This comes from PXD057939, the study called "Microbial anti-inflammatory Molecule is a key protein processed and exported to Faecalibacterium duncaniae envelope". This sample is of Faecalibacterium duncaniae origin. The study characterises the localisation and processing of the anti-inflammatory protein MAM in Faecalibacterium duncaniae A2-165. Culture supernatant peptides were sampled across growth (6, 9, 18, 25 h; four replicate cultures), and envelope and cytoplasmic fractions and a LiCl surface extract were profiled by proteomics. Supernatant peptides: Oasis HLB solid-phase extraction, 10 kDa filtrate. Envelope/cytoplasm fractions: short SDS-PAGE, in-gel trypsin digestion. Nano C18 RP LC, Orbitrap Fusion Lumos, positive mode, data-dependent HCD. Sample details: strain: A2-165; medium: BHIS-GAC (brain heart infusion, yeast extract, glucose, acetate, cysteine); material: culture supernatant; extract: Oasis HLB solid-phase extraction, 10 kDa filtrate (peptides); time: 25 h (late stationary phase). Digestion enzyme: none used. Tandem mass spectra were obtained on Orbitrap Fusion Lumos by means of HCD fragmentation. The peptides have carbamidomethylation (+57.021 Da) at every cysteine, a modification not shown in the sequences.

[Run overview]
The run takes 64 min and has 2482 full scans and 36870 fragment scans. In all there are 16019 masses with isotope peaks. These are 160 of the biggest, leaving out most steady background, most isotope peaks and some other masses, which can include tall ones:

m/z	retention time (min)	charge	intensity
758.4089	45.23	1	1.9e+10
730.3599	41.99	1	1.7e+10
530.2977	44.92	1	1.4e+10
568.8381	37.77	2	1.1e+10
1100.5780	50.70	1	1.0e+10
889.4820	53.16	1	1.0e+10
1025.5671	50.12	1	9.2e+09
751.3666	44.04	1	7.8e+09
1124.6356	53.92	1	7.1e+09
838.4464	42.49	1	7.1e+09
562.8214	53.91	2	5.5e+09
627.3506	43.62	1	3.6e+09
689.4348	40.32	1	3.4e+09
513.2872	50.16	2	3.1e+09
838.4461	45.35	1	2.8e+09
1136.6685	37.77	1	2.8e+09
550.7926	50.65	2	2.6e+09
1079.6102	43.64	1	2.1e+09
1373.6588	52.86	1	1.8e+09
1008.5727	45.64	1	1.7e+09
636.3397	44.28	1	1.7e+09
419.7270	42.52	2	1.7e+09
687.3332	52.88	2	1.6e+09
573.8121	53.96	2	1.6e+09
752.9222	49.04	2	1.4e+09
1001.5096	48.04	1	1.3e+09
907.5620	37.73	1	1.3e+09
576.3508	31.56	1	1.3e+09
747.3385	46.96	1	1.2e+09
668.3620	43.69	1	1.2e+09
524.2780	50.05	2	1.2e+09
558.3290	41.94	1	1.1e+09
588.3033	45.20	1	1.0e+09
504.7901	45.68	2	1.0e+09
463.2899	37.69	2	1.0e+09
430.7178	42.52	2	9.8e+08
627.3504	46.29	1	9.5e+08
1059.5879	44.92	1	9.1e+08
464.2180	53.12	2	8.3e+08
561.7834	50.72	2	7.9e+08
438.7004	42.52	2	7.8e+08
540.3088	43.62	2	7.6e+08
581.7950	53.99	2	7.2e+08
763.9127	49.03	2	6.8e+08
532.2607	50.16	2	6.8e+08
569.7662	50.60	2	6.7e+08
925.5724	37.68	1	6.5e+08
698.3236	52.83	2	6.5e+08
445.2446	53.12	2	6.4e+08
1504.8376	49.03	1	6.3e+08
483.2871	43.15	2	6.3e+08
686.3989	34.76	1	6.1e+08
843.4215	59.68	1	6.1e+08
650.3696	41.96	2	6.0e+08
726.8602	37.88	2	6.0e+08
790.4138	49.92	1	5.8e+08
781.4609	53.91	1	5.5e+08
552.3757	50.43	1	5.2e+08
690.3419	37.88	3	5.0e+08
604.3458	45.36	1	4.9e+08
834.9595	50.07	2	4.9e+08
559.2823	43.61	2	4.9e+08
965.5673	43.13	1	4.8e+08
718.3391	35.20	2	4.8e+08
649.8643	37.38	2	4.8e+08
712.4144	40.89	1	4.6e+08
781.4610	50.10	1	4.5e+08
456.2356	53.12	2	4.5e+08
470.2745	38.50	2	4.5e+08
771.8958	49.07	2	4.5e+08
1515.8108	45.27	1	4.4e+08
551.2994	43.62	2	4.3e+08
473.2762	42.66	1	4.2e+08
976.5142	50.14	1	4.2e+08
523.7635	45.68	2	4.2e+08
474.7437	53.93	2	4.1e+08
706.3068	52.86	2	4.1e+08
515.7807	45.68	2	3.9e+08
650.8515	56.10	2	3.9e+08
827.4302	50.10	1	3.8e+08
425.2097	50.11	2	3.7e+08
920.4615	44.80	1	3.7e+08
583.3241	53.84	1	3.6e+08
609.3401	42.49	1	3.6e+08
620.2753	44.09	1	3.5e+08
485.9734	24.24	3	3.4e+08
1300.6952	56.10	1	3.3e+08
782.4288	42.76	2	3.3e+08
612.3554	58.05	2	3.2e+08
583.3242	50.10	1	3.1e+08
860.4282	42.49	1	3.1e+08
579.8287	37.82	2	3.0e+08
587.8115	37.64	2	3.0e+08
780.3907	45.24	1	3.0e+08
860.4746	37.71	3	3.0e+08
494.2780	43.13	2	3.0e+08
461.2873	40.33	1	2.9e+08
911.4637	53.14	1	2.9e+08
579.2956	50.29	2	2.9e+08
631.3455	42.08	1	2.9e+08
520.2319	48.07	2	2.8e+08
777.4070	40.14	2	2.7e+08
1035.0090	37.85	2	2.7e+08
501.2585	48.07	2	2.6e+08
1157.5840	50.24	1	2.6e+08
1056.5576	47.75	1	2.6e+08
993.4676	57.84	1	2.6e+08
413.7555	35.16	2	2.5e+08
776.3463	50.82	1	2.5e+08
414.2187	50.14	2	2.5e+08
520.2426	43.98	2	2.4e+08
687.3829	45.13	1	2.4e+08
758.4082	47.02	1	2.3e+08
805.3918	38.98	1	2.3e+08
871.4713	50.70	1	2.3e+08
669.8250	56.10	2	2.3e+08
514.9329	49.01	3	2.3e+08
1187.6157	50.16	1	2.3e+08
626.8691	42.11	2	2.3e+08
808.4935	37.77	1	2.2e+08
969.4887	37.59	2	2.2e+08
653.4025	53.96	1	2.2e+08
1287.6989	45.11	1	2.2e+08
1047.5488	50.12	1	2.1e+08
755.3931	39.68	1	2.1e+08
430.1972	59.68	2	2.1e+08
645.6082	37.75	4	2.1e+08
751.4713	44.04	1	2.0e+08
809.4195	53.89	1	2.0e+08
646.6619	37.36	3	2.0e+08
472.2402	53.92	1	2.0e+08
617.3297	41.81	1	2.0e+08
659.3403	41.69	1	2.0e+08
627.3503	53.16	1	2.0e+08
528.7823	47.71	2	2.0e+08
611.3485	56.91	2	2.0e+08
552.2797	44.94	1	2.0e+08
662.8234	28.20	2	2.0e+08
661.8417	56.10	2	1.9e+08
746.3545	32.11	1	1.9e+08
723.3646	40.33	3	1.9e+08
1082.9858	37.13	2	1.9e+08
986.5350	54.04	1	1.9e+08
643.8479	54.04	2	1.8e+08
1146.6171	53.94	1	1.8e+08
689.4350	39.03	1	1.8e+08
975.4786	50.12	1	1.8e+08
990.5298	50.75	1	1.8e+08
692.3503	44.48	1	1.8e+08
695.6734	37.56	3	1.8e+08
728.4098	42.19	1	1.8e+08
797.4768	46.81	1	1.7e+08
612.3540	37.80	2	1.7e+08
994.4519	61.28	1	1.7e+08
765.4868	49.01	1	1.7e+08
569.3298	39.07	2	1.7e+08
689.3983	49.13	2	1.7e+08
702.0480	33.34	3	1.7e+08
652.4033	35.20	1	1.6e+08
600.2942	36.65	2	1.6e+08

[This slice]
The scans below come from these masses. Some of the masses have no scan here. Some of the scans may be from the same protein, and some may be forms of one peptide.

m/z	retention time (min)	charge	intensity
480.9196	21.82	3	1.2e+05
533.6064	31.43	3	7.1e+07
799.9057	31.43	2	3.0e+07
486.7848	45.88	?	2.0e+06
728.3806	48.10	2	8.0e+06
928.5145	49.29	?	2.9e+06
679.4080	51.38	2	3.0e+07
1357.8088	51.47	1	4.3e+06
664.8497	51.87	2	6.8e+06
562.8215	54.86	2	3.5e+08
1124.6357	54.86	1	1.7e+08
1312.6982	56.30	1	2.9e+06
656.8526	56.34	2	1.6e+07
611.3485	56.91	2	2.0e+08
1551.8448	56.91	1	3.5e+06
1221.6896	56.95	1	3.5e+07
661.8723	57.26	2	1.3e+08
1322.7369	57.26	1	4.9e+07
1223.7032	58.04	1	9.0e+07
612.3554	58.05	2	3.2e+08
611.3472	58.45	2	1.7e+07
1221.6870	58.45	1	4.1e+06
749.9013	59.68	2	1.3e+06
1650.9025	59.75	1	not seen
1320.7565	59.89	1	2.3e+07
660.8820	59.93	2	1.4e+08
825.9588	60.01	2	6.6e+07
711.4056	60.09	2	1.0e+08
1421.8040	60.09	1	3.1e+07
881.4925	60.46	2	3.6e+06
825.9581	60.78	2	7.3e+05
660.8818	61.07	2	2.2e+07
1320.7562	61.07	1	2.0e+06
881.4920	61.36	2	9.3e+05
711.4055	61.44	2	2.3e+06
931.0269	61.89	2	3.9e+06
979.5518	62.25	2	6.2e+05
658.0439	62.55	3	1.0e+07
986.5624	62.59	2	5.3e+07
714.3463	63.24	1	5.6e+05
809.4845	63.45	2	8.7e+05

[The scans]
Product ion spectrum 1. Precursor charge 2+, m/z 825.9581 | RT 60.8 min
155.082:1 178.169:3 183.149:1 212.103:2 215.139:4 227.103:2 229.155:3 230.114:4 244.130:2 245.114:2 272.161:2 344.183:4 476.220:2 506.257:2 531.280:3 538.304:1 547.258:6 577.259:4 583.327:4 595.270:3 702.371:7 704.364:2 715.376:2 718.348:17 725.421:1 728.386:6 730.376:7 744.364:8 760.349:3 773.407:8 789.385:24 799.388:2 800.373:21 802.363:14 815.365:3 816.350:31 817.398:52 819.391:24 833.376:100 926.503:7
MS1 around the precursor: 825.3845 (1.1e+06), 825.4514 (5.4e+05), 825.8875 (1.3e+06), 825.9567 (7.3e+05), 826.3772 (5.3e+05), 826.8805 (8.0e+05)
Ion assignments: y3+ = 344.183, y8+ = 926.503, b2+ = 230.114, b7+ = 725.421, y6-NH3+ = 715.376, b2-H2O+ = 212.103
Best hit: TQTPVVVPPFLQPEV
Est. probability: 0.60
Close rivals: none of these (0.40)
Source protein: Beta-casein (CSN2, P02666, Bos taurus), a common contaminant, if the peptide is right

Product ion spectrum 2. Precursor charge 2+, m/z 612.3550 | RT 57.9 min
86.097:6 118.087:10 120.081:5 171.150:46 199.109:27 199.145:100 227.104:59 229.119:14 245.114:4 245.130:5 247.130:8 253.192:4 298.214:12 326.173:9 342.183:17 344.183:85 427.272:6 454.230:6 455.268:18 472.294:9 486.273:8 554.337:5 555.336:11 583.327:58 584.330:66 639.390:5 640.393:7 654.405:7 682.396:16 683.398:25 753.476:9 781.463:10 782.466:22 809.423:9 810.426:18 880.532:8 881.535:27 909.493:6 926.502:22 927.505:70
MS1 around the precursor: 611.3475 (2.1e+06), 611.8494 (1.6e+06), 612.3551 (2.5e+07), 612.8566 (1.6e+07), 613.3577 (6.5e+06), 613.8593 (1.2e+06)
Ion assignments: y1+ = 118.087, y2+ = 247.130, y3+ = 344.183, y8+ = 926.502, b2+ = 199.145, b3+ = 298.214, b6+ = 639.390, b8+ = 880.532, y2-H2O+ = 229.119, y3-H2O+ = 326.173, y4-H2O+ = 454.230, a2+ = 171.150, int(PPF) = 342.183, int(PPFL) = 455.268, int(PFLQ) = 486.273, int(PPFLQ) = 583.327, immonium L/I = 86.097, immonium F = 120.081
Best hit: VVVPPFLQPEV
Est. probability: 0.99
Source protein: Beta-casein (CSN2, P02666, Bos taurus), a common contaminant

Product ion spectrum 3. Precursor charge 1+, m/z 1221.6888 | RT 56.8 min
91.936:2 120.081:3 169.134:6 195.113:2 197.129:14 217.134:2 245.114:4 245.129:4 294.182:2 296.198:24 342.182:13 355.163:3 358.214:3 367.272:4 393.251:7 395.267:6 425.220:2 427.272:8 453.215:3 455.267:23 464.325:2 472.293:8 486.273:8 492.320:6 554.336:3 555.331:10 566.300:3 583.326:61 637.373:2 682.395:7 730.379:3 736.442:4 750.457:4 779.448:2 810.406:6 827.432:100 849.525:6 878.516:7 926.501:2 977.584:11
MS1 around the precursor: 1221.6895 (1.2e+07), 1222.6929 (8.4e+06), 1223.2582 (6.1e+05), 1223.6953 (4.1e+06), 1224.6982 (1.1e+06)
Ion assignments: y2+ = 245.114, y6+ = 730.379, y7+ = 827.432, y8+ = 926.501, b2+ = 197.129, b3+ = 296.198, b4+ = 395.267, b5+ = 492.320, b7+ = 736.442, b8+ = 849.525, b9+ = 977.584, y3-H2O+ = 355.163, y7-NH3+ = 810.406, a2+ = 169.134, a4+ = 367.272, a5+ = 464.325, int(PP) = 195.113, int(PF-CO) = 217.134, int(PF) = 245.129, int(VPP) = 294.182, int(PPF) = 342.182, int(PFL) = 358.214, int(VVPP) = 393.251, int(PPFL) = 455.267, int(PFLQ) = 486.273, int(PPFLQ) = 583.326, immonium F = 120.081
Best hit: PVVVPPFLQPE
Est. probability: 0.99
Source protein: Beta-casein (CSN2, P02666, Bos taurus), a common contaminant

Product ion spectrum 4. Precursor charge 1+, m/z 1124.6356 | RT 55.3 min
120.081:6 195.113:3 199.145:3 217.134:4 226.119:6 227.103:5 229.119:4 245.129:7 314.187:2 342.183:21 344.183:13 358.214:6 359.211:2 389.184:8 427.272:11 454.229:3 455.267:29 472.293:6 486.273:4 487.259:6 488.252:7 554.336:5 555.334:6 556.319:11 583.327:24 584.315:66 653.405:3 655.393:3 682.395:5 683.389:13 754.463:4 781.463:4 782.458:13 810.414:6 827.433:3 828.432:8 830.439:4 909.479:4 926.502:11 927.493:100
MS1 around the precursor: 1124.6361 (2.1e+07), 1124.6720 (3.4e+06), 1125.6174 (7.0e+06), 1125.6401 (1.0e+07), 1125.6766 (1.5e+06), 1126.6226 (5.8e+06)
Relative to scan 2, this peptide measures about 99.07 Da lighter. Recurring here: that scan's b2+, y3+ and y8+. Shifted by that mass: that scan's b8+ to 781.463 (b7+ here).
Ion assignments: y3+ = 344.183, y8+ = 926.502, b2+ = 199.145, b6+ = 653.405, b7+ = 781.463, y2-H2O+ = 229.119, y4-H2O+ = 454.229, y8-NH3+ = 909.479, immonium F = 120.081
Best hit: VVPPFLQPEV
Est. probability: 0.90
Source protein: Beta-casein (CSN2, P02666, Bos taurus), a common contaminant

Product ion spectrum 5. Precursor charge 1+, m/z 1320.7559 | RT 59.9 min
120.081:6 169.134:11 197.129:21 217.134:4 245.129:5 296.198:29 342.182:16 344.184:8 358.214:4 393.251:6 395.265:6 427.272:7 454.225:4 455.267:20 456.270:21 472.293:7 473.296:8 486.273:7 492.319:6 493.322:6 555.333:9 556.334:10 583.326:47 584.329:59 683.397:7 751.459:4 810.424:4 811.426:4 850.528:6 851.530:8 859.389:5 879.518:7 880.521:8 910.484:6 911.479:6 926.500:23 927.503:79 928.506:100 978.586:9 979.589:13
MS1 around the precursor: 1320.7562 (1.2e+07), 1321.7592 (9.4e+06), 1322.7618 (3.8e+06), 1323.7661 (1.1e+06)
Compared with scan 2, the neutral mass is about 97.05 Da heavier. The peaks in common include that scan's y3+ and y8+. Moved by the same mass: scan 2's b2+ to 296.198 (b3+ here), b3+ to 395.265 (b4+ here).
Ion assignments: y3+ = 344.184, y8+ = 926.500, b2+ = 197.129, b3+ = 296.198, b4+ = 395.265, b5+ = 492.319, a2+ = 169.134, immonium F = 120.081
Best hit: PVVVPPFLQPEV
Est. probability: 0.90
Source protein: Beta-casein (CSN2, P02666, Bos taurus), a common contaminant

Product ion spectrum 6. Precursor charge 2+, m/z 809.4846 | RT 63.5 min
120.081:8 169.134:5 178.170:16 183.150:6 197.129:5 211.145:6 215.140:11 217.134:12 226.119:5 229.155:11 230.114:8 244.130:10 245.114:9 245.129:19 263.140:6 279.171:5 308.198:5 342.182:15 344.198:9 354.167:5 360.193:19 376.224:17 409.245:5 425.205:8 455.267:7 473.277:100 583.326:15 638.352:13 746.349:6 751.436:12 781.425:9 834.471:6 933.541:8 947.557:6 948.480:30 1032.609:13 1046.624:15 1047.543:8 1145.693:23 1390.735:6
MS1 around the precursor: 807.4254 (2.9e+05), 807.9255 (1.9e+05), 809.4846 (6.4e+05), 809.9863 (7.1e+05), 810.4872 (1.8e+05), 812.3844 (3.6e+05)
Ion assignments: y2+ = 279.171, y3+ = 376.224, y4+ = 473.277, b2+ = 211.145, b3+ = 308.198, b7+ = 751.436, b9+ = 947.557, b10+ = 1046.624, b11+ = 1145.693, y4-H2O+ = 455.267, a2+ = 183.150, int(PV-CO) = 169.134, int(PV) = 197.129, int(LT) = 215.140, int(PF-CO) = 217.134, int(TQ) = 230.114, int(PF) = 245.129, int(PPF) = 342.182, int(PPLT) = 409.245, int(PPLTQT) = 638.352, immonium F = 120.081
Best hit: IPPLTQTPVVVPPFL
Est. probability: 0.99
Source protein: Beta-casein (CSN2, P02666, Bos taurus), a common contaminant

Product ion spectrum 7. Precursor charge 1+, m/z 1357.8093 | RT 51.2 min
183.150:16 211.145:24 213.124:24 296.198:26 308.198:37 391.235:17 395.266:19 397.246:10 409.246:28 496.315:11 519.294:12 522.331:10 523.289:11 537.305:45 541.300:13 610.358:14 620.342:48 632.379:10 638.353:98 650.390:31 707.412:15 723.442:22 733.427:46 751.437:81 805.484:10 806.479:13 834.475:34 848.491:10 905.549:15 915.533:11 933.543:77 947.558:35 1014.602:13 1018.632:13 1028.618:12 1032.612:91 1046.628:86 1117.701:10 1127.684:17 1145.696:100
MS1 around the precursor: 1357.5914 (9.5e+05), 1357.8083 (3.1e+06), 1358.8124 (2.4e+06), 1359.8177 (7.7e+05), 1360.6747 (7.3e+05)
Against scan 6, the neutral mass is about 260.15 Da lighter. Shared peaks include that scan's b2+, b3+, b7+, b9+, b10+ and b11+. Moved by the same mass: scan 6's y4+ to 213.124 (y2+ here).
Ion assignments: y2+ = 213.124, b2+ = 211.145, b3+ = 308.198, b5+ = 522.331, b6+ = 650.390, b7+ = 751.437, b8+ = 848.491, b9+ = 947.558, b10+ = 1046.628, b11+ = 1145.696, y10-H2O+ = 1032.612, b6-H2O+ = 632.379, b7-H2O+ = 733.427, b10-H2O+ = 1028.618, b11-H2O+ = 1127.684, a2+ = 183.150, a7+ = 723.442, a10+ = 1018.632, a11+ = 1117.701, int(PVV) = 296.198, int(PVVV) = 395.266, int(TPVV) = 397.246, int(PPLT) = 409.246, int(PPLTQ) = 537.305, int(PLTQT) = 541.300, int(PPLTQT) = 638.353
Best hit: IPPLTQTPVVVPP
Est. probability: 0.95
Source protein: Beta-casein (CSN2, P02666, Bos taurus), a common contaminant

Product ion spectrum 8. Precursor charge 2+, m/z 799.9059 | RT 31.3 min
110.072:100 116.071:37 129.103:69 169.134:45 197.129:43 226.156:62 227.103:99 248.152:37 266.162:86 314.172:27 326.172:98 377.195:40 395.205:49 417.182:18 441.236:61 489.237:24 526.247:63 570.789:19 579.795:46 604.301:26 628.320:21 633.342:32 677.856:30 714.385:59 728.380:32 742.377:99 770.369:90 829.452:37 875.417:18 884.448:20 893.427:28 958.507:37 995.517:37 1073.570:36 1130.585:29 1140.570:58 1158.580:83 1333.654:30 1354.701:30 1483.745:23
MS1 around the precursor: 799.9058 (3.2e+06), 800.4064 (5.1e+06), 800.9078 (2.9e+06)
Ion assignments: y1+ = 116.071, y4+ = 441.236, y5+ = 604.301, y7+ = 829.452, y9+ = 1073.570, y11+ = 1333.654, b2+ = 266.162, b3+ = 395.205, b4+ = 526.247, b6+ = 770.369, b8+ = 995.517, b9+ = 1158.580, b9++ = 579.795, b10++ = 628.320, b11+ = 1354.701, b11++ = 677.856, b12+ = 1483.745, b12++ = 742.377, y2-H2O+ = 227.103, y3-H2O+ = 326.172, y6-H2O+ = 714.385, y8-H2O+ = 958.507, b2-H2O+ = 248.152, b3-H2O+ = 377.195, b9-H2O+ = 1140.570, b9-H2O++ = 570.789, a9+ = 1130.585, int(PV-CO) = 169.134, int(PV) = 197.129, int(PK) = 226.156, int(YPVE) = 489.237, int(PFPKY) = 633.342, immonium H = 110.072
Best hit: HKEMPFPKYPVEP
Est. probability: 0.99
Source protein: Beta-casein (CSN2, P02666, Bos taurus), a common contaminant

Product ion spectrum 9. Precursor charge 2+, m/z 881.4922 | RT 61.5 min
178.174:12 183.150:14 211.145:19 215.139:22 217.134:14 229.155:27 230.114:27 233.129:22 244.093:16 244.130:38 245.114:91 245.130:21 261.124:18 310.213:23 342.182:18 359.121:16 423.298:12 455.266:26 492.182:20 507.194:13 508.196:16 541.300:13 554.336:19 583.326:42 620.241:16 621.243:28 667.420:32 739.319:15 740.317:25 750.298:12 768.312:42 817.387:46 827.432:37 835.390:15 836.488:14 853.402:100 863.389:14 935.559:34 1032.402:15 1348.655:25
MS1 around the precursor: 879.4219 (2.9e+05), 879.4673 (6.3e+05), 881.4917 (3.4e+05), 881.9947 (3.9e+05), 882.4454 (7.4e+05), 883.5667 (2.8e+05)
Compared with scan 3, the neutral mass is about 540.29 Da heavier. Shared peaks include scan 3's y2+ and y7+. Moved by the same mass: scan 3's b3+ to 836.488 (b8+ here), b4+ to 935.559 (b9+ here).
Ion assignments: y2+ = 245.114, y7+ = 827.432, b2+ = 211.145, b5+ = 541.300, b8+ = 836.488, b9+ = 935.559, a2+ = 183.150, int(PPF) = 342.182, int(PPFL) = 455.266, int(PPFLQ) = 583.326
Best hit: PLTQTPVVVPPFLQPE
Est. probability: 0.90
Source protein: Beta-casein (CSN2, P02666, Bos taurus), a common contaminant

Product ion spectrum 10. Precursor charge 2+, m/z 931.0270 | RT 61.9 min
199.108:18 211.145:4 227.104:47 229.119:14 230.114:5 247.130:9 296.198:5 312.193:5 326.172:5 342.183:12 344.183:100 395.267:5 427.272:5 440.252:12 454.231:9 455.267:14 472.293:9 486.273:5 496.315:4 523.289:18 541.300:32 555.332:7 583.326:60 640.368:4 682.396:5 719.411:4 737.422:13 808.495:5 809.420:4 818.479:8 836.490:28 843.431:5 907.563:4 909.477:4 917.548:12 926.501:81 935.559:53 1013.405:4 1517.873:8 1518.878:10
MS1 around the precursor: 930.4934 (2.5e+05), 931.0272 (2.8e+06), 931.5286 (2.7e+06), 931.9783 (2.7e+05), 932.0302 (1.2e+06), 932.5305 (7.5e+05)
Compared with scan 9, this peptide measures about 99.07 Da heavier. Recurring here: scan 9's b2+, b5+, b8+ and b9+. Moved by the same mass: that scan's y2+ to 344.183 (y3+ here), y7+ to 926.501 (y8+ here).
Ion assignments: y2+ = 247.130, y3+ = 344.183, y8+ = 926.501, b2+ = 211.145, b3+ = 312.193, b4+ = 440.252, b5+ = 541.300, b7+ = 737.422, b8+ = 836.490, b9+ = 935.559, b14+ = 1517.873, y2-H2O+ = 229.119, y3-H2O+ = 326.172, y4-H2O+ = 454.231, y8-NH3+ = 909.477, b5-H2O+ = 523.289, b7-H2O+ = 719.411, b8-H2O+ = 818.479, b9-H2O+ = 917.548, a8+ = 808.495, a9+ = 907.563, int(TP) = 199.108, int(PE) = 227.104, int(TQ) = 230.114, int(PVV) = 296.198, int(PPF) = 342.183, int(PVVV) = 395.267, int(PPFL) = 455.267, int(PFLQ) = 486.273, int(PPFLQ) = 583.326, b14+ isotope = 1518.878
Best hit: PLTQTPVVVPPFLQPEV
Est. probability: 0.99
Source protein: Beta-casein (CSN2, P02666, Bos taurus), a common contaminant

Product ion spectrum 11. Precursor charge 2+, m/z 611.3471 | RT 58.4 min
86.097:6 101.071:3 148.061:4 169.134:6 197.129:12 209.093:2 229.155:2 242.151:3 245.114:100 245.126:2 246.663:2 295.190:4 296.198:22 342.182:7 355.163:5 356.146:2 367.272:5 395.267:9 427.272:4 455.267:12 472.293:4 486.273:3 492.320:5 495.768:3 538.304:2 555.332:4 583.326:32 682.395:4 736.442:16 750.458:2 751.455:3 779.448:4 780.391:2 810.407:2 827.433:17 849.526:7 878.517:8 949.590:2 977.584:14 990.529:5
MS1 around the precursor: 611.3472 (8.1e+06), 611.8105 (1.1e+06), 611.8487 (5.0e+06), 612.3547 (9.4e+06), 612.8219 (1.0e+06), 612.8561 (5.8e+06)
Same neutral mass as scan 3, in a different charge state, but 2 min later. Shared peaks include scan 3's b3+, b4+, b5+, b7+, b8+, b9+, y2+ and y7+.
Ion assignments: y1+ = 148.061, y2+ = 245.114, y7+ = 827.433, b2+ = 197.129, b3+ = 296.198, b4+ = 395.267, b5+ = 492.320, b7+ = 736.442, b8+ = 849.526, b9+ = 977.584, y3-H2O+ = 355.163, y3-NH3+ = 356.146, y7-NH3+ = 810.407, a2+ = 169.134, a4+ = 367.272, a9+ = 949.590, int(LQ) = 242.151, int(PPF) = 342.182, int(PPFL) = 455.267, int(PFLQ) = 486.273, int(PPFLQ) = 583.326, immonium L/I = 86.097, immonium Q = 101.071
Best hit: PVVVPPFLQPE
Est. probability: 0.99
Source protein: Beta-casein (CSN2, P02666, Bos taurus), a common contaminant

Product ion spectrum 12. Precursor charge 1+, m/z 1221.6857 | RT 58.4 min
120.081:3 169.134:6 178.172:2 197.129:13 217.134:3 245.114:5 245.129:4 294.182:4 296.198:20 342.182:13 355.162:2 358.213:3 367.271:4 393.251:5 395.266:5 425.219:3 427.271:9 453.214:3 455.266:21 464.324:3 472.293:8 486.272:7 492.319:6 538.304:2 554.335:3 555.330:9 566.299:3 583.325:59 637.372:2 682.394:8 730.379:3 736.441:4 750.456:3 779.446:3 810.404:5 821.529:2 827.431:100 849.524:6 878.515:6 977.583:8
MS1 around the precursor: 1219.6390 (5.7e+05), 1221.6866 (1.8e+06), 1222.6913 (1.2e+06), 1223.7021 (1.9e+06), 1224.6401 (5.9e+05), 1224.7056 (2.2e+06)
The same neutral mass as scan 11, at another charge and at about the same time. Shared peaks include that scan's b3+, b4+, b5+, b7+, b8+, b9+, y2+ and y7+.
Ion assignments: y2+ = 245.114, y6+ = 730.379, y7+ = 827.431, b2+ = 197.129, b3+ = 296.198, b4+ = 395.266, b5+ = 492.319, b7+ = 736.441, b8+ = 849.524, b9+ = 977.583, y3-H2O+ = 355.162, y7-NH3+ = 810.404, a2+ = 169.134, a4+ = 367.271, a5+ = 464.324, a8+ = 821.529, int(PF-CO) = 217.134, int(PF) = 245.129, int(VPP) = 294.182, int(PPF) = 342.182, int(PFL) = 358.213, int(VVPP) = 393.251, int(PPFL) = 455.266, int(PFLQ) = 486.272, int(PPFLQ) = 583.325, immonium F = 120.081
Best hit: PVVVPPFLQPE
Est. probability: 0.99
Source protein: Beta-casein (CSN2, P02666, Bos taurus), a common contaminant

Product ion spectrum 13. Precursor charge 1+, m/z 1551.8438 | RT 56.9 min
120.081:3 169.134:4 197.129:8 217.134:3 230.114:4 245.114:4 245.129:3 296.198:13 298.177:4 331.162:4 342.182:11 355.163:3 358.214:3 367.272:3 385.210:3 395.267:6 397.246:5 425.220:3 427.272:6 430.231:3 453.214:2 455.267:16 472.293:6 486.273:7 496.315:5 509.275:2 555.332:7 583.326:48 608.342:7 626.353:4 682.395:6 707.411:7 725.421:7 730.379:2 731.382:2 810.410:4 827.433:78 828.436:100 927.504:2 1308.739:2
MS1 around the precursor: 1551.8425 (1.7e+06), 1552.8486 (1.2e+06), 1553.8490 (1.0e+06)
Relative to scan 9, the neutral mass is about 210.13 Da lighter. The peaks in common include that scan's y2+ and y7+. Moved by the same mass: scan 9's b5+ to 331.162 (b3+ here), b8+ to 626.353 (b6+ here), b9+ to 725.421 (b7+ here).
Ion assignments: y2+ = 245.114, y6+ = 730.379, y7+ = 827.433, b2+ = 230.114, b3+ = 331.162, b6+ = 626.353, b7+ = 725.421, y3-H2O+ = 355.163, y7-NH3+ = 810.410, b7-H2O+ = 707.411, int(PVV) = 296.198, int(TPV) = 298.177, int(PPF) = 342.182, int(PFL) = 358.214, int(PVVV) = 395.267, int(TPVV) = 397.246, int(PPFL) = 455.267, int(PFLQ) = 486.273, int(PPFLQ) = 583.326, immonium F = 120.081
Best hit: TQTPVVVPPFLQPE
Est. probability: 0.90
Source protein: Beta-casein (CSN2, P02666, Bos taurus), a common contaminant

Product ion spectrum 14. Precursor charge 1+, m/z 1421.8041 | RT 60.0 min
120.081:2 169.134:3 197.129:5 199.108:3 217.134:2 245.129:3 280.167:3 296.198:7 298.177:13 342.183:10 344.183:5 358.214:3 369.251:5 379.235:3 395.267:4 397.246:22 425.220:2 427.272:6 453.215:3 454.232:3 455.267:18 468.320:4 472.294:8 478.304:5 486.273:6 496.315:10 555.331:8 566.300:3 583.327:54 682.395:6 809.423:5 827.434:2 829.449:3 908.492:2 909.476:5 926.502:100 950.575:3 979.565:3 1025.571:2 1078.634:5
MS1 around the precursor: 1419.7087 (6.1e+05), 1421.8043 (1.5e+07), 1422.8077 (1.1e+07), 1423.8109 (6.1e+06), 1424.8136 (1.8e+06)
Against scan 5, this peptide measures about 101.05 Da heavier. The peaks in common include that scan's y3+ and y8+. Moved by the same mass: that scan's b2+ to 298.177 (b3+ here), b3+ to 397.246 (b4+ here), b4+ to 496.315 (b5+ here).
Ion assignments: y3+ = 344.183, y7+ = 829.449, y8+ = 926.502, y9+ = 1025.571, b2+ = 199.108, b3+ = 298.177, b4+ = 397.246, b5+ = 496.315, b9+ = 950.575, b10+ = 1078.634, y4-H2O+ = 454.232, y8-H2O+ = 908.492, y8-NH3+ = 909.476, a4+ = 369.251, a5+ = 468.320, int(PV-CO) = 169.134, int(PV) = 197.129, int(PF-CO) = 217.134, int(PF) = 245.129, int(PVV) = 296.198, int(PPF) = 342.183, int(PFL) = 358.214, int(PVVV) = 395.267, int(PPFL) = 455.267, int(PFLQ) = 486.273, int(PPFLQ) = 583.327, immonium F = 120.081
Best hit: TPVVVPPFLQPEV
Est. probability: 0.99
Source protein: Beta-casein (CSN2, P02666, Bos taurus), a common contaminant

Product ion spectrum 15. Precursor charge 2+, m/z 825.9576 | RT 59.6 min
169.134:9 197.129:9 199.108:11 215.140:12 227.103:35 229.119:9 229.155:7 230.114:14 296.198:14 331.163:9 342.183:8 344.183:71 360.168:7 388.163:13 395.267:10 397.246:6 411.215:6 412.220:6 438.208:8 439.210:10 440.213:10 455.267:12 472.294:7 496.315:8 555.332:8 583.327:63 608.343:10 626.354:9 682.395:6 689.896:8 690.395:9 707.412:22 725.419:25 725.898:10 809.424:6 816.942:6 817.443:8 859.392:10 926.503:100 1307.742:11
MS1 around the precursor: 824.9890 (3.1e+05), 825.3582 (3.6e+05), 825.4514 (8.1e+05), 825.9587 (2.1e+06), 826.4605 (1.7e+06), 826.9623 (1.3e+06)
Against scan 13, the neutral mass is about 99.06 Da heavier. The peaks in common include scan 13's b2+, b3+, b6+ and b7+. Shifted by that mass: that scan's y2+ to 344.183 (y3+ here), y7+ to 926.503 (y8+ here).
Ion assignments: y3+ = 344.183, y8+ = 926.503, b2+ = 230.114, b3+ = 331.163, b6+ = 626.354, b7+ = 725.419, b12+ = 1307.742, y2-H2O+ = 229.119, b6-H2O+ = 608.343, b7-H2O+ = 707.412, parent-NH3++ = 817.443, int(PV-CO) = 169.134, int(PV) = 197.129, int(TP) = 199.108, int(PE) = 227.103, int(PVV) = 296.198, int(PPF) = 342.183, int(PVVV) = 395.267, int(TPVV) = 397.246, int(PPFL) = 455.267, int(PPFLQ) = 583.327
Best hit: TQTPVVVPPFLQPEV
Est. probability: 0.90
Source protein: Beta-casein (CSN2, P02666, Bos taurus), a common contaminant

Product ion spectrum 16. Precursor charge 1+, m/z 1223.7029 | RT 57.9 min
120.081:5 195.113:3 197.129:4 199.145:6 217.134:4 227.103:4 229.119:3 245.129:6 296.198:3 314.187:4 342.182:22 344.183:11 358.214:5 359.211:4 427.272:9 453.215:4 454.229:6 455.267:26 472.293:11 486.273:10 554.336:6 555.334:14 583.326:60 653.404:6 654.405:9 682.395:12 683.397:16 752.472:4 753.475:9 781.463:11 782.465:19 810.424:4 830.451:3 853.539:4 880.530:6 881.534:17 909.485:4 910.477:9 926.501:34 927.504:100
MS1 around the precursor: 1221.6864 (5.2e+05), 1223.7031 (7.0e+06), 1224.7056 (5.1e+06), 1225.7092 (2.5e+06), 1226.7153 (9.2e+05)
The same neutral mass as scan 2, at another charge and at about the same time. The peaks in common include that scan's b2+, b8+, y3+ and y8+.
Ion assignments: y3+ = 344.183, y8+ = 926.501, b2+ = 199.145, b7+ = 752.472, b8+ = 880.530, y2-H2O+ = 229.119, y4-H2O+ = 454.229, immonium F = 120.081
Best hit: VVVPPFLQPEV
Est. probability: 0.90
Source protein: Beta-casein (CSN2, P02666, Bos taurus), a common contaminant

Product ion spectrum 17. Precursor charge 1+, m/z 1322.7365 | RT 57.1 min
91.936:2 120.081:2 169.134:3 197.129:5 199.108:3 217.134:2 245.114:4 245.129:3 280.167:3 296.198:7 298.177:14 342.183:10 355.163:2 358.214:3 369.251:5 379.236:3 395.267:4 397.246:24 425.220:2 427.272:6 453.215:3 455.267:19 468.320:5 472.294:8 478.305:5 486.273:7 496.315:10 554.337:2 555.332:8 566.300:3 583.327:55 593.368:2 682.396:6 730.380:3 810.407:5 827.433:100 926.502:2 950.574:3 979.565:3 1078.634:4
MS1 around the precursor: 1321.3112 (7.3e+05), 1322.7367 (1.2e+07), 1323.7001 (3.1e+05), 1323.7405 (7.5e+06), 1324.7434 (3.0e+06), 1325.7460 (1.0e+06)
Against scan 14, the neutral mass is about 99.07 Da lighter. Recurring here: scan 14's b2+, b3+, b4+, b5+, b9+ and b10+. Shifted by that mass: scan 14's y3+ to 245.114 (y2+ here), y7+ to 730.380 (y6+ here), y8+ to 827.433 (y7+ here), y9+ to 926.502 (y8+ here).
Ion assignments: y2+ = 245.114, y6+ = 730.380, y7+ = 827.433, y8+ = 926.502, b2+ = 199.108, b3+ = 298.177, b4+ = 397.246, b5+ = 496.315, b6+ = 593.368, b9+ = 950.574, b10+ = 1078.634, y3-H2O+ = 355.163, y7-NH3+ = 810.407, a4+ = 369.251, a5+ = 468.320, int(PV-CO) = 169.134, int(PV) = 197.129, int(PF-CO) = 217.134, int(PF) = 245.129, int(PVV) = 296.198, int(PPF) = 342.183, int(PFL) = 358.214, int(PVVV) = 395.267, int(PPFL) = 455.267, int(PFLQ) = 486.273, int(PPFLQ) = 583.327, immonium F = 120.081
Best hit: TPVVVPPFLQPE
Est. probability: 0.99
Source protein: Beta-casein (CSN2, P02666, Bos taurus), a common contaminant

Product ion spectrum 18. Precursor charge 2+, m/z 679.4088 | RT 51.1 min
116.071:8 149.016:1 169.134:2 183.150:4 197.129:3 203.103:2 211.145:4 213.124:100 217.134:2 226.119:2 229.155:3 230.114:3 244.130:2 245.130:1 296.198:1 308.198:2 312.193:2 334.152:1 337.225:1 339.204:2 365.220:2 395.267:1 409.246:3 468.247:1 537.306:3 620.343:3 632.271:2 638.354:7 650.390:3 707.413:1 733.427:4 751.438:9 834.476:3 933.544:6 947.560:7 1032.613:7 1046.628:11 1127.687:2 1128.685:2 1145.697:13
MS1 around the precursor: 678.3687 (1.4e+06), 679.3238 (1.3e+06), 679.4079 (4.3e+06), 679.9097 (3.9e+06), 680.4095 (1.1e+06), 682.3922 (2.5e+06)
The same neutral mass as scan 7, in a different charge state and at about the same time. The peaks in common include scan 7's b2+, b3+, b6+, b7+, b9+, b10+, b11+ and y2+.
Ion assignments: y1+ = 116.071, y2+ = 213.124, y3+ = 312.193, b2+ = 211.145, b3+ = 308.198, b6+ = 650.390, b7+ = 751.438, b9+ = 947.560, b10+ = 1046.628, b11+ = 1145.697, y10-H2O+ = 1032.613, b7-H2O+ = 733.427, b11-H2O+ = 1127.687, a2+ = 183.150, int(PV-CO) = 169.134, int(PV) = 197.129, int(TQ) = 230.114, int(PVV) = 296.198, int(PVVV) = 395.267, int(PPLT) = 409.246, int(PPLTQ) = 537.306, int(PPLTQT) = 638.354, b11-H2O+ isotope = 1128.685
Best hit: IPPLTQTPVVVPP
Est. probability: 0.99
Source protein: Beta-casein (CSN2, P02666, Bos taurus), a common contaminant

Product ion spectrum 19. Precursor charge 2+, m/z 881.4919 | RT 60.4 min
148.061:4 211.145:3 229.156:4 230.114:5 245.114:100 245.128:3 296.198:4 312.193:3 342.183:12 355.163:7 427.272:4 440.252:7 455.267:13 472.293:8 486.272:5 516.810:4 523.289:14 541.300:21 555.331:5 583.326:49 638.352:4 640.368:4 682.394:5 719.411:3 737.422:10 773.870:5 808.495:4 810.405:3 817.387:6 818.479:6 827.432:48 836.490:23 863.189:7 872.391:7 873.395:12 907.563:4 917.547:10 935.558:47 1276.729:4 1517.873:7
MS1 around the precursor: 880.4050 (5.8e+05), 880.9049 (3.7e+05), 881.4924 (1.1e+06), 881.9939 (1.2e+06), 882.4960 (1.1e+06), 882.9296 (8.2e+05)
The same precursor as scan 9. Shared peaks include that scan's b2+, b5+, b8+, b9+, y2+ and y7+.
Ion assignments: y1+ = 148.061, y2+ = 245.114, y7+ = 827.432, b2+ = 211.145, b3+ = 312.193, b4+ = 440.252, b5+ = 541.300, b6+ = 638.352, b7+ = 737.422, b8+ = 836.490, b9+ = 935.558, b12+ = 1276.729, b14+ = 1517.873, y3-H2O+ = 355.163, y7-NH3+ = 810.405, b5-H2O+ = 523.289, b7-H2O+ = 719.411, b8-H2O+ = 818.479, b9-H2O+ = 917.547, a8+ = 808.495, a9+ = 907.563, int(TQ) = 230.114, int(PF) = 245.128, int(PVV) = 296.198, int(PPF) = 342.183, int(PPFL) = 455.267, int(PFLQ) = 486.272, int(PPFLQ) = 583.326
Best hit: PLTQTPVVVPPFLQPE
Est. probability: 0.99
Source protein: Beta-casein (CSN2, P02666, Bos taurus), a common contaminant

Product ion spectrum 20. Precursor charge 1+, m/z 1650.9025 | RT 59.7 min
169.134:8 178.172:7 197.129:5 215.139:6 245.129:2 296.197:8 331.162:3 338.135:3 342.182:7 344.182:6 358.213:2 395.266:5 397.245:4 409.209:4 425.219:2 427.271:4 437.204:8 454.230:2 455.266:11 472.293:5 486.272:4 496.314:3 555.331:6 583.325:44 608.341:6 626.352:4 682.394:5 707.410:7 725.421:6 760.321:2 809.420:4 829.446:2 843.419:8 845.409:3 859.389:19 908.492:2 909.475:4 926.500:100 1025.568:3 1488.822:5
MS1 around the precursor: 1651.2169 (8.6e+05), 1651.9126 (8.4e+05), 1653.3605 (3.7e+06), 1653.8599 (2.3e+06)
Same neutral mass as scan 15, at another charge and at about the same time. Recurring here: that scan's b3+, b6+, b7+, y3+ and y8+.
Ion assignments: y3+ = 344.182, y7+ = 829.446, y8+ = 926.500, y9+ = 1025.568, b3+ = 331.162, b6+ = 626.352, b7+ = 725.421, y4-H2O+ = 454.230, y8-H2O+ = 908.492, y8-NH3+ = 909.475, b7-H2O+ = 707.410, int(PV-CO) = 169.134, int(PV) = 197.129, int(PF) = 245.129, int(PVV) = 296.197, int(PPF) = 342.182, int(PFL) = 358.213, int(PVVV) = 395.266, int(TPVV) = 397.245, int(PPFL) = 455.266, int(PFLQ) = 486.272, int(PPFLQ) = 583.325
Best hit: TQTPVVVPPFLQPEV
Est. probability: 0.90
Source protein: Beta-casein (CSN2, P02666, Bos taurus), a common contaminant

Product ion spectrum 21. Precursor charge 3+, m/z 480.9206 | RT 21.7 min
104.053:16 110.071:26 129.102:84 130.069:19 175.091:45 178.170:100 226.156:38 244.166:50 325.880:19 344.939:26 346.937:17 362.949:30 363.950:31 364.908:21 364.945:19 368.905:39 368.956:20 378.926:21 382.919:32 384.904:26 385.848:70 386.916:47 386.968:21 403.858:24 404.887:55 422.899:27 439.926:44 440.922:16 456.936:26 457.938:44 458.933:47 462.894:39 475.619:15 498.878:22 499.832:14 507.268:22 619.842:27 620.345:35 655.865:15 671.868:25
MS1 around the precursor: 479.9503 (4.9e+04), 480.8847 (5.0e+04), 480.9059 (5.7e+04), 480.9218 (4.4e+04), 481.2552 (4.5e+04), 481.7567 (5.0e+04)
Ion assignments: y2+ = 244.166, y8++ = 507.268, y10++ = 619.842, y1-H2O+ = 129.102, y2-H2O+ = 226.156, a2+ = 175.091, immonium M = 104.053, immonium H = 110.071, y10++ isotope = 620.345
Best hit: MAPKHKEMPFPK
Est. probability: 0.90
Source protein: Beta-casein (CSN2, P02666, Bos taurus), a common contaminant

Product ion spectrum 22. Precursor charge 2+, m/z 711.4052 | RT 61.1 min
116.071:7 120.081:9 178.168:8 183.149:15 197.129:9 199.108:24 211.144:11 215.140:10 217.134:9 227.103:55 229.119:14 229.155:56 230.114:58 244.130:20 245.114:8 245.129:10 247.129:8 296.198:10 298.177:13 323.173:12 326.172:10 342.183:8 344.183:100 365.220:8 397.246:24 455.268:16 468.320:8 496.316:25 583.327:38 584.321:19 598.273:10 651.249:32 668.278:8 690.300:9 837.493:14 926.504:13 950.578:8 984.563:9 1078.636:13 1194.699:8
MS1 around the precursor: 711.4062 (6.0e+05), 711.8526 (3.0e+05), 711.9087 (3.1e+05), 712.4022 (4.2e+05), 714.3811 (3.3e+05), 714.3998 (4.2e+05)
The same neutral mass as scan 14, at another charge. Shared peaks include scan 14's b2+, b3+, b4+, b5+, b9+, b10+, y3+ and y8+.
Ion assignments: y2+ = 247.129, y3+ = 344.183, y8+ = 926.504, b2+ = 199.108, b3+ = 298.177, b4+ = 397.246, b5+ = 496.316, b8+ = 837.493, b9+ = 950.578, b10+ = 1078.636, y2-H2O+ = 229.119, y3-H2O+ = 326.172, a5+ = 468.320, int(PVV) = 296.198, int(PPF) = 342.183, int(PPFL) = 455.268, int(PPFLQ) = 583.327, immonium F = 120.081
Best hit: TPVVVPPFLQPEV
Est. probability: 0.99
Source protein: Beta-casein (CSN2, P02666, Bos taurus), a common contaminant

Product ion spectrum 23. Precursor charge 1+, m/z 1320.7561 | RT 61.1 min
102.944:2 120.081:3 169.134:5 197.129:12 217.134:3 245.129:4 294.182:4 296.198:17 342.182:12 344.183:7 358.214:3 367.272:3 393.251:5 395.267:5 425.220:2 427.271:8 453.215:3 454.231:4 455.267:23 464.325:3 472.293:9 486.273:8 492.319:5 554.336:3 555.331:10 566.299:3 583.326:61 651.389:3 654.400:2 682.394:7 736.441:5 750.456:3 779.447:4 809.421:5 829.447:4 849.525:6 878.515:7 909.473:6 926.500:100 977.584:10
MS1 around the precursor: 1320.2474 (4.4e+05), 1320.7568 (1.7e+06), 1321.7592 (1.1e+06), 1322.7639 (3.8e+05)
Same precursor as scan 5. Shared peaks include scan 5's b2+, b3+, b4+, b5+, y3+ and y8+.
Ion assignments: y3+ = 344.183, y7+ = 829.447, y8+ = 926.500, b2+ = 197.129, b3+ = 296.198, b4+ = 395.267, b5+ = 492.319, b7+ = 736.441, b8+ = 849.525, b9+ = 977.584, y4-H2O+ = 454.231, y8-NH3+ = 909.473, a2+ = 169.134, a4+ = 367.272, a5+ = 464.325, int(PF-CO) = 217.134, int(PF) = 245.129, int(VPP) = 294.182, int(PPF) = 342.182, int(PFL) = 358.214, int(VVPP) = 393.251, int(PPFL) = 455.267, int(PFLQ) = 486.273, int(PPFLQ) = 583.326, immonium F = 120.081
Best hit: PVVVPPFLQPEV
Est. probability: 0.99
Source protein: Beta-casein (CSN2, P02666, Bos taurus), a common contaminant

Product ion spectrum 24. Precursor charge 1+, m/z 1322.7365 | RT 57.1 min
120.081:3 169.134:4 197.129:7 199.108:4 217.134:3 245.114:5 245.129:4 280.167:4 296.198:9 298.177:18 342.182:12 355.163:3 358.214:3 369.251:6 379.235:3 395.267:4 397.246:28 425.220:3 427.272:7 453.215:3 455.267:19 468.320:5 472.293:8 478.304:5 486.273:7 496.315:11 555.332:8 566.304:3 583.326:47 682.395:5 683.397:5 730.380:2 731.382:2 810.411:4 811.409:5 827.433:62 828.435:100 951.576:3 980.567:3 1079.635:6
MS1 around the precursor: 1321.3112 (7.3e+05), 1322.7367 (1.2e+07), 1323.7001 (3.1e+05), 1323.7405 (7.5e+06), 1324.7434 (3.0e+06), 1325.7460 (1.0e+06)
The same precursor as scan 17 and at about the same time. Shared peaks include that scan's b2+, b3+, b4+, b5+, y2+, y6+ and y7+.
Ion assignments: y2+ = 245.114, y6+ = 730.380, y7+ = 827.433, b2+ = 199.108, b3+ = 298.177, b4+ = 397.246, b5+ = 496.315, y3-H2O+ = 355.163, y7-NH3+ = 810.411, a4+ = 369.251, a5+ = 468.320, int(PVV) = 296.198, int(PPF) = 342.182, int(PFL) = 358.214, int(PVVV) = 395.267, int(PPFL) = 455.267, int(PFLQ) = 486.273, int(PPFLQ) = 583.326, immonium F = 120.081
Best hit: TPVVVPPFLQPE
Est. probability: 0.99
Source protein: Beta-casein (CSN2, P02666, Bos taurus), a common contaminant

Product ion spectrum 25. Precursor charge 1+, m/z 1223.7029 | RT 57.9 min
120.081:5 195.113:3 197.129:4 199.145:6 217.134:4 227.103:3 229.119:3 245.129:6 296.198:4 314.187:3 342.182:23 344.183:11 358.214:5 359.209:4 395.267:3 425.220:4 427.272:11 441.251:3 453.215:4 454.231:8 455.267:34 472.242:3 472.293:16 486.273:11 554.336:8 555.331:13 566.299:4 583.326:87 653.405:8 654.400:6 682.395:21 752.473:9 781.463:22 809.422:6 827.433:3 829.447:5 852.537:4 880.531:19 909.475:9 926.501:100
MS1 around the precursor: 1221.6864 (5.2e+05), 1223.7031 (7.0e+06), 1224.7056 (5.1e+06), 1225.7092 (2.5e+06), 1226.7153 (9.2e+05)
The same precursor as scan 16 and at about the same time. Recurring here: scan 16's b2+, b7+, b8+, y3+ and y8+.
Ion assignments: y3+ = 344.183, y4+ = 472.242, y7+ = 829.447, y8+ = 926.501, b2+ = 199.145, b4+ = 395.267, b7+ = 752.473, b8+ = 880.531, y2-H2O+ = 229.119, y4-H2O+ = 454.231, y8-NH3+ = 909.475, a8+ = 852.537, int(VVP) = 296.198, int(PPF) = 342.182, int(PFL) = 358.214, int(VPPF) = 441.251, int(PPFL) = 455.267, int(PFLQ) = 486.273, int(PPFLQ) = 583.326, immonium F = 120.081
Best hit: VVVPPFLQPEV
Est. probability: 0.99
Source protein: Beta-casein (CSN2, P02666, Bos taurus), a common contaminant

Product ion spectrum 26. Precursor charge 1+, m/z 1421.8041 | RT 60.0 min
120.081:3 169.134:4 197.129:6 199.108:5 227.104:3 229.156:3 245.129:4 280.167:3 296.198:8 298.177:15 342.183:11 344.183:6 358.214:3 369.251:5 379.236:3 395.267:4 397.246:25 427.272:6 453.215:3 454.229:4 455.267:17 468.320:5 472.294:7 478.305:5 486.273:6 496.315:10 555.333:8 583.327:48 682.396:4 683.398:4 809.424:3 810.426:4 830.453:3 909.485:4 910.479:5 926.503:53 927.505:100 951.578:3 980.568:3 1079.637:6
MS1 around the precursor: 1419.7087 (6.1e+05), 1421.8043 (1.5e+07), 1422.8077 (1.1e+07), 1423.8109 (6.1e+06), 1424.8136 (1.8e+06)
Same precursor as scan 14 and at about the same time. Shared peaks include that scan's b2+, b3+, b4+, b5+, y3+ and y8+.
Ion assignments: y3+ = 344.183, y8+ = 926.503, b2+ = 199.108, b3+ = 298.177, b4+ = 397.246, b5+ = 496.315, y4-H2O+ = 454.229, a4+ = 369.251, a5+ = 468.320, int(PVV) = 296.198, int(PPF) = 342.183, int(PFL) = 358.214, int(PVVV) = 395.267, int(PPFL) = 455.267, int(PFLQ) = 486.273, int(PPFLQ) = 583.327, immonium F = 120.081
Best hit: TPVVVPPFLQPEV
Est. probability: 0.90
Source protein: Beta-casein (CSN2, P02666, Bos taurus), a common contaminant

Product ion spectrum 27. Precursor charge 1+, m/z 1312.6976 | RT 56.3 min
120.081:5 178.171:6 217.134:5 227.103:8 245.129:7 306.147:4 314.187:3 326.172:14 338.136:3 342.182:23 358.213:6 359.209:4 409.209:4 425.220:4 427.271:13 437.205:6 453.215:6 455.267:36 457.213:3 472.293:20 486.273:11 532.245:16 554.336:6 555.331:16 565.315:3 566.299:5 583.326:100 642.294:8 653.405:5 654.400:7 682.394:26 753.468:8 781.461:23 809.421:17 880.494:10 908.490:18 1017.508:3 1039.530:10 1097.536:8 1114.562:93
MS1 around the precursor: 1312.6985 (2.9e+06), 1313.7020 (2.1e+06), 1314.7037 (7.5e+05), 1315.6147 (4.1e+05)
Relative to scan 4, this peptide measures about 188.06 Da heavier. Shared peaks include scan 4's b6+ and b7+. Shifted by that mass: that scan's y3+ to 532.245 (y5+ here), y8+ to 1114.562 (y10+ here).
Ion assignments: y3+ = 306.147, y5+ = 532.245, y9+ = 1017.508, y10+ = 1114.562, b6+ = 653.405, b7+ = 781.461, y6-H2O+ = 642.294, y10-NH3+ = 1097.536, a7+ = 753.468, int(PEV) = 326.172, int(PPF) = 342.182, int(PFL) = 358.213, int(PPFL) = 455.267, int(PEVM) = 457.213, int(PFLQ) = 486.273, int(PPFLQ) = 583.326, immonium F = 120.081
Best hit: VVPPFLQPEVMG
Est. probability: 0.90
Source protein: Beta-casein (CSN2, P02666, Bos taurus), a common contaminant

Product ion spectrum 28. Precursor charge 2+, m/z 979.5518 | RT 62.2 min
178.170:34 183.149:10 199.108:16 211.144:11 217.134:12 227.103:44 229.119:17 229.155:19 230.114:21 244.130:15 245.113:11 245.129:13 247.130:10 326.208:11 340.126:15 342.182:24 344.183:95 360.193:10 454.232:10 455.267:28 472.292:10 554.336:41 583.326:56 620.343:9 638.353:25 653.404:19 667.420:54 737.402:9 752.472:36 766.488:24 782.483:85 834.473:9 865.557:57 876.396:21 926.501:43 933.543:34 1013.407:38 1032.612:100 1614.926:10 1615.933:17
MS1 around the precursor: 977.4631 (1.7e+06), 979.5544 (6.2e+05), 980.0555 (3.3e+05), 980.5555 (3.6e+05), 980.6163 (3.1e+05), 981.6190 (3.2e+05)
Relative to scan 10, this peptide measures about 97.05 Da heavier. Shared peaks include that scan's y2+, y3+ and y8+. Moved by the same mass: scan 10's b5+ to 638.353 (b6+ here), b7+ to 834.473 (b8+ here), b8+ to 933.543 (b9+ here), b9+ to 1032.612 (b10+ here), b14+ to 1614.926 (b15+ here).
Ion assignments: y2+ = 247.130, y3+ = 344.183, y8+ = 926.501, b6+ = 638.353, b8+ = 834.473, b9+ = 933.543, b10+ = 1032.612, b15+ = 1614.926, y2-H2O+ = 229.119, y4-H2O+ = 454.232, b6-H2O+ = 620.343, int(PPF) = 342.182, int(PPFL) = 455.267, int(PPFLQ) = 583.326, b15+ isotope = 1615.933
Best hit: PPLTQTPVVVPPFLQPEV
Est. probability: 0.90
Source protein: Beta-casein (CSN2, P02666, Bos taurus), a common contaminant

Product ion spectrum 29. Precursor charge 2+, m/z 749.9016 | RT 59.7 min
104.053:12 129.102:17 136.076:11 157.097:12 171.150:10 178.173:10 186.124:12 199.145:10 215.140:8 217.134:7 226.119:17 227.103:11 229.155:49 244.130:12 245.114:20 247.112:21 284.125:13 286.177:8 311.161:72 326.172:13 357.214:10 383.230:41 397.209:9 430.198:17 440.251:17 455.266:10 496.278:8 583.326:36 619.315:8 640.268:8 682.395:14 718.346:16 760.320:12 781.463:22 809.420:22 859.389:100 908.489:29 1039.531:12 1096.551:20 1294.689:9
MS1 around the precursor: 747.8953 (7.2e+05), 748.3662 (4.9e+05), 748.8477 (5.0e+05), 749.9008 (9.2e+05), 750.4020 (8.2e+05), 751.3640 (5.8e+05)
Compared with scan 4, this peptide measures about 374.16 Da heavier. The peaks in common include scan 4's b2+ and b7+. Shifted by that mass: scan 4's y3+ to 718.346 (y7+ here).
Ion assignments: y7+ = 718.346, b2+ = 199.145, b7+ = 781.463, b12+ = 1294.689, y3-H2O+ = 244.130, a2+ = 171.150, immonium M = 104.053
Best hit: VVPPFLQPEVMGVS
Est. probability: 0.60
Close rivals: none of these (0.40)
Source protein: Beta-casein (CSN2, P02666, Bos taurus), a common contaminant, if the peptide is right

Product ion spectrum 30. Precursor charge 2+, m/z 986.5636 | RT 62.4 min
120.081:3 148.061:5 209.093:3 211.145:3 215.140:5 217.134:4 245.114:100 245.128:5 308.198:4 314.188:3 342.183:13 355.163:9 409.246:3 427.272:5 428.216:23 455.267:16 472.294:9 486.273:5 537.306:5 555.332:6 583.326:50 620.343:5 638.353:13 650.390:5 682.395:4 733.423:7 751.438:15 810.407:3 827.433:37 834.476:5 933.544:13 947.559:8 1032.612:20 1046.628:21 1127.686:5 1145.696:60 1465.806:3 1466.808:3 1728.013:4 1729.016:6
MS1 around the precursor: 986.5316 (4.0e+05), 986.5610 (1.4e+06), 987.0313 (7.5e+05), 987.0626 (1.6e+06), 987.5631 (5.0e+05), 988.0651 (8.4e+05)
Compared with scan 9, this peptide measures about 210.14 Da heavier. Shared peaks include that scan's y2+ and y7+. Moved by the same mass: scan 9's b5+ to 751.438 (b7+ here), b8+ to 1046.628 (b10+ here), b9+ to 1145.696 (b11+ here).
Ion assignments: y1+ = 148.061, y2+ = 245.114, y7+ = 827.433, b2+ = 211.145, b3+ = 308.198, b6+ = 650.390, b7+ = 751.438, b9+ = 947.559, b10+ = 1046.628, b11+ = 1145.696, b16+ = 1728.013, y3-H2O+ = 355.163, y7-NH3+ = 810.407, b7-H2O+ = 733.423, b11-H2O+ = 1127.686, int(LT) = 215.140, int(PF-CO) = 217.134, int(PF) = 245.128, int(PPF) = 342.183, int(PPLT) = 409.246, int(TQTP) = 428.216, int(PPFL) = 455.267, int(PFLQ) = 486.273, int(PPLTQ) = 537.306, int(PPFLQ) = 583.326, int(PPLTQT) = 638.353, immonium F = 120.081, b16+ isotope = 1729.016
Best hit: IPPLTQTPVVVPPFLQPE
Est. probability: 0.99
Source protein: Beta-casein (CSN2, P02666, Bos taurus), a common contaminant

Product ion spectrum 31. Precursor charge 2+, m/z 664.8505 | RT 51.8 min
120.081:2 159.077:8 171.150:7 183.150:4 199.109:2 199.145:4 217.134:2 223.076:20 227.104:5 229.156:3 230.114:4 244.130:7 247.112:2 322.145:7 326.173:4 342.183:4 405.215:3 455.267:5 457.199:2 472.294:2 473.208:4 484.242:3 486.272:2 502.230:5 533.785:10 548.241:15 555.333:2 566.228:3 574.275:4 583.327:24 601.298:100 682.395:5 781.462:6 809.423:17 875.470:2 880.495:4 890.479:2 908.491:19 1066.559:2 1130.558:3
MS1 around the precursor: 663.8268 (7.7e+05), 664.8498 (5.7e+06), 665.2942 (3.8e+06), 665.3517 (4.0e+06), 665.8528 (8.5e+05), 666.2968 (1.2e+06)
Against scan 27, this peptide measures about 16.00 Da heavier. Shared peaks include scan 27's b7+. Shifted by that mass: that scan's y3+ to 322.145, y5+ to 548.241, y10+ to 1130.558.
Ion assignments: y2+ = 223.076, y3+ = 322.145, y5+ = 548.241, y10+ = 1130.558, b2+ = 199.145, b7+ = 781.462, y2-CH4SO+ = 159.077, y5-CH4SO+ = 484.242, y10-CH4SO+ = 1066.559, a2+ = 171.150, immonium F = 120.081
Best hit: VVPPFLQPEVM[+15.9949]G
Est. probability: 0.90
Source protein: Beta-casein (CSN2, P02666, Bos taurus), a common contaminant

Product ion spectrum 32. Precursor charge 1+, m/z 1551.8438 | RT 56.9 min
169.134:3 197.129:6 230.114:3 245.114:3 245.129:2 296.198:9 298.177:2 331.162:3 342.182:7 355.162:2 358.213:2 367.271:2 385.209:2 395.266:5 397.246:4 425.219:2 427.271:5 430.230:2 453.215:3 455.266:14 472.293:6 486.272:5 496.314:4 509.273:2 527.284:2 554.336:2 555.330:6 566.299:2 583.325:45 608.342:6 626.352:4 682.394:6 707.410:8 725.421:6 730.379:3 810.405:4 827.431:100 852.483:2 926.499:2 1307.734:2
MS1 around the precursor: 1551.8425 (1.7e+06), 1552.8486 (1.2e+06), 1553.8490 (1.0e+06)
Same precursor as scan 13 and at about the same time. Shared peaks include that scan's b2+, b3+, b6+, b7+, y2+, y6+ and y7+.
Ion assignments: y2+ = 245.114, y6+ = 730.379, y7+ = 827.431, y8+ = 926.499, b2+ = 230.114, b3+ = 331.162, b5+ = 527.284, b6+ = 626.352, b7+ = 725.421, b12+ = 1307.734, y3-H2O+ = 355.162, y7-NH3+ = 810.405, b7-H2O+ = 707.410, int(PV-CO) = 169.134, int(PV) = 197.129, int(PF) = 245.129, int(PVV) = 296.198, int(TPV) = 298.177, int(PPF) = 342.182, int(PFL) = 358.213, int(PVVV) = 395.266, int(TPVV) = 397.246, int(PPFL) = 455.266, int(PFLQ) = 486.272, int(PPFLQ) = 583.325
Best hit: TQTPVVVPPFLQPE
Est. probability: 0.99
Source protein: Beta-casein (CSN2, P02666, Bos taurus), a common contaminant

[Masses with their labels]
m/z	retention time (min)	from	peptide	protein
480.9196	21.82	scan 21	MAPKHKEMPFPK	CSN2 of Bos taurus, a contaminant
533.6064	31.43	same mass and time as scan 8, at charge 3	HKEMPFPKYPVEP	CSN2 of Bos taurus, a contaminant
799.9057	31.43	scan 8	HKEMPFPKYPVEP	CSN2 of Bos taurus, a contaminant
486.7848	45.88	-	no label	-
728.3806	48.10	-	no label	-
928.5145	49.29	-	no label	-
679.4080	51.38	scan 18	IPPLTQTPVVVPP	CSN2 of Bos taurus, a contaminant
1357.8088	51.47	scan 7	IPPLTQTPVVVPP	CSN2 of Bos taurus, a contaminant
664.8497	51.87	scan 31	VVPPFLQPEVM[+15.9949]G	CSN2 of Bos taurus, a contaminant
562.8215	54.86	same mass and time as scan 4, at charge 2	VVPPFLQPEV	CSN2 of Bos taurus, a contaminant
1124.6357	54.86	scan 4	VVPPFLQPEV	CSN2 of Bos taurus, a contaminant
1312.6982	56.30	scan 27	VVPPFLQPEVMG	CSN2 of Bos taurus, a contaminant
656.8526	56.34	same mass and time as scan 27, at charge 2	VVPPFLQPEVMG	CSN2 of Bos taurus, a contaminant
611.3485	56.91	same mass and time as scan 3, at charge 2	PVVVPPFLQPE	CSN2 of Bos taurus, a contaminant
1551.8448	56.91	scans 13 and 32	TQTPVVVPPFLQPE	CSN2 of Bos taurus, a contaminant
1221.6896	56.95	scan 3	PVVVPPFLQPE	CSN2 of Bos taurus, a contaminant
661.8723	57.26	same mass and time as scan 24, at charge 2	TPVVVPPFLQPE	CSN2 of Bos taurus, a contaminant
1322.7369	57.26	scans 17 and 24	TPVVVPPFLQPE	CSN2 of Bos taurus, a contaminant
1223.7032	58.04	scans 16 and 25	VVVPPFLQPEV	CSN2 of Bos taurus, a contaminant
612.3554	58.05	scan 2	VVVPPFLQPEV	CSN2 of Bos taurus, a contaminant
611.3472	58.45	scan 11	PVVVPPFLQPE	CSN2 of Bos taurus, a contaminant
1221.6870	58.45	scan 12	PVVVPPFLQPE	CSN2 of Bos taurus, a contaminant
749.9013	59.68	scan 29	VVPPFLQPEVMGVS (uncertain)	CSN2 of Bos taurus, a contaminant, if the peptide is right
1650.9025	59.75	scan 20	TQTPVVVPPFLQPEV	CSN2 of Bos taurus, a contaminant
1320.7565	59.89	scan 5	PVVVPPFLQPEV	CSN2 of Bos taurus, a contaminant
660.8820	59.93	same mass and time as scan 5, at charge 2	PVVVPPFLQPEV	CSN2 of Bos taurus, a contaminant
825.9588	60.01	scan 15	TQTPVVVPPFLQPEV	CSN2 of Bos taurus, a contaminant
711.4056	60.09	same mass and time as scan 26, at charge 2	TPVVVPPFLQPEV	CSN2 of Bos taurus, a contaminant
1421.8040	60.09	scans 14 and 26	TPVVVPPFLQPEV	CSN2 of Bos taurus, a contaminant
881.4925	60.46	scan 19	PLTQTPVVVPPFLQPE	CSN2 of Bos taurus, a contaminant
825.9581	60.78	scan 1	TQTPVVVPPFLQPEV (uncertain)	CSN2 of Bos taurus, a contaminant, if the peptide is right
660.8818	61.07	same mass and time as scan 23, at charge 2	PVVVPPFLQPEV	CSN2 of Bos taurus, a contaminant
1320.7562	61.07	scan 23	PVVVPPFLQPEV	CSN2 of Bos taurus, a contaminant
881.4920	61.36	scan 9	PLTQTPVVVPPFLQPE	CSN2 of Bos taurus, a contaminant
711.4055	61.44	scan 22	TPVVVPPFLQPEV	CSN2 of Bos taurus, a contaminant
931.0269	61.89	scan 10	PLTQTPVVVPPFLQPEV	CSN2 of Bos taurus, a contaminant
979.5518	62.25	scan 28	PPLTQTPVVVPPFLQPEV	CSN2 of Bos taurus, a contaminant
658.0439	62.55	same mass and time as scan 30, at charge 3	IPPLTQTPVVVPPFLQPE	CSN2 of Bos taurus, a contaminant
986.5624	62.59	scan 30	IPPLTQTPVVVPPFLQPE	CSN2 of Bos taurus, a contaminant
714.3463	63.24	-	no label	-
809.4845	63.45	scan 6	IPPLTQTPVVVPPFL	CSN2 of Bos taurus, a contaminant

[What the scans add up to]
- Scans 2, 3, 4, 5, 6, 7, 8, 9, 10, 11, 12, 13, 14, 15, 16, 17, 18, 19, 20, 21, 22, 23, 24, 25, 26, 27, 28, 30, 31 and 32: 17 peptides of Beta-casein (CSN2, P02666, Bos taurus), a common contaminant. These scans cover residues 89-109 and 117-133 of its 224 residues. Scans 1 and 29 may belong here too.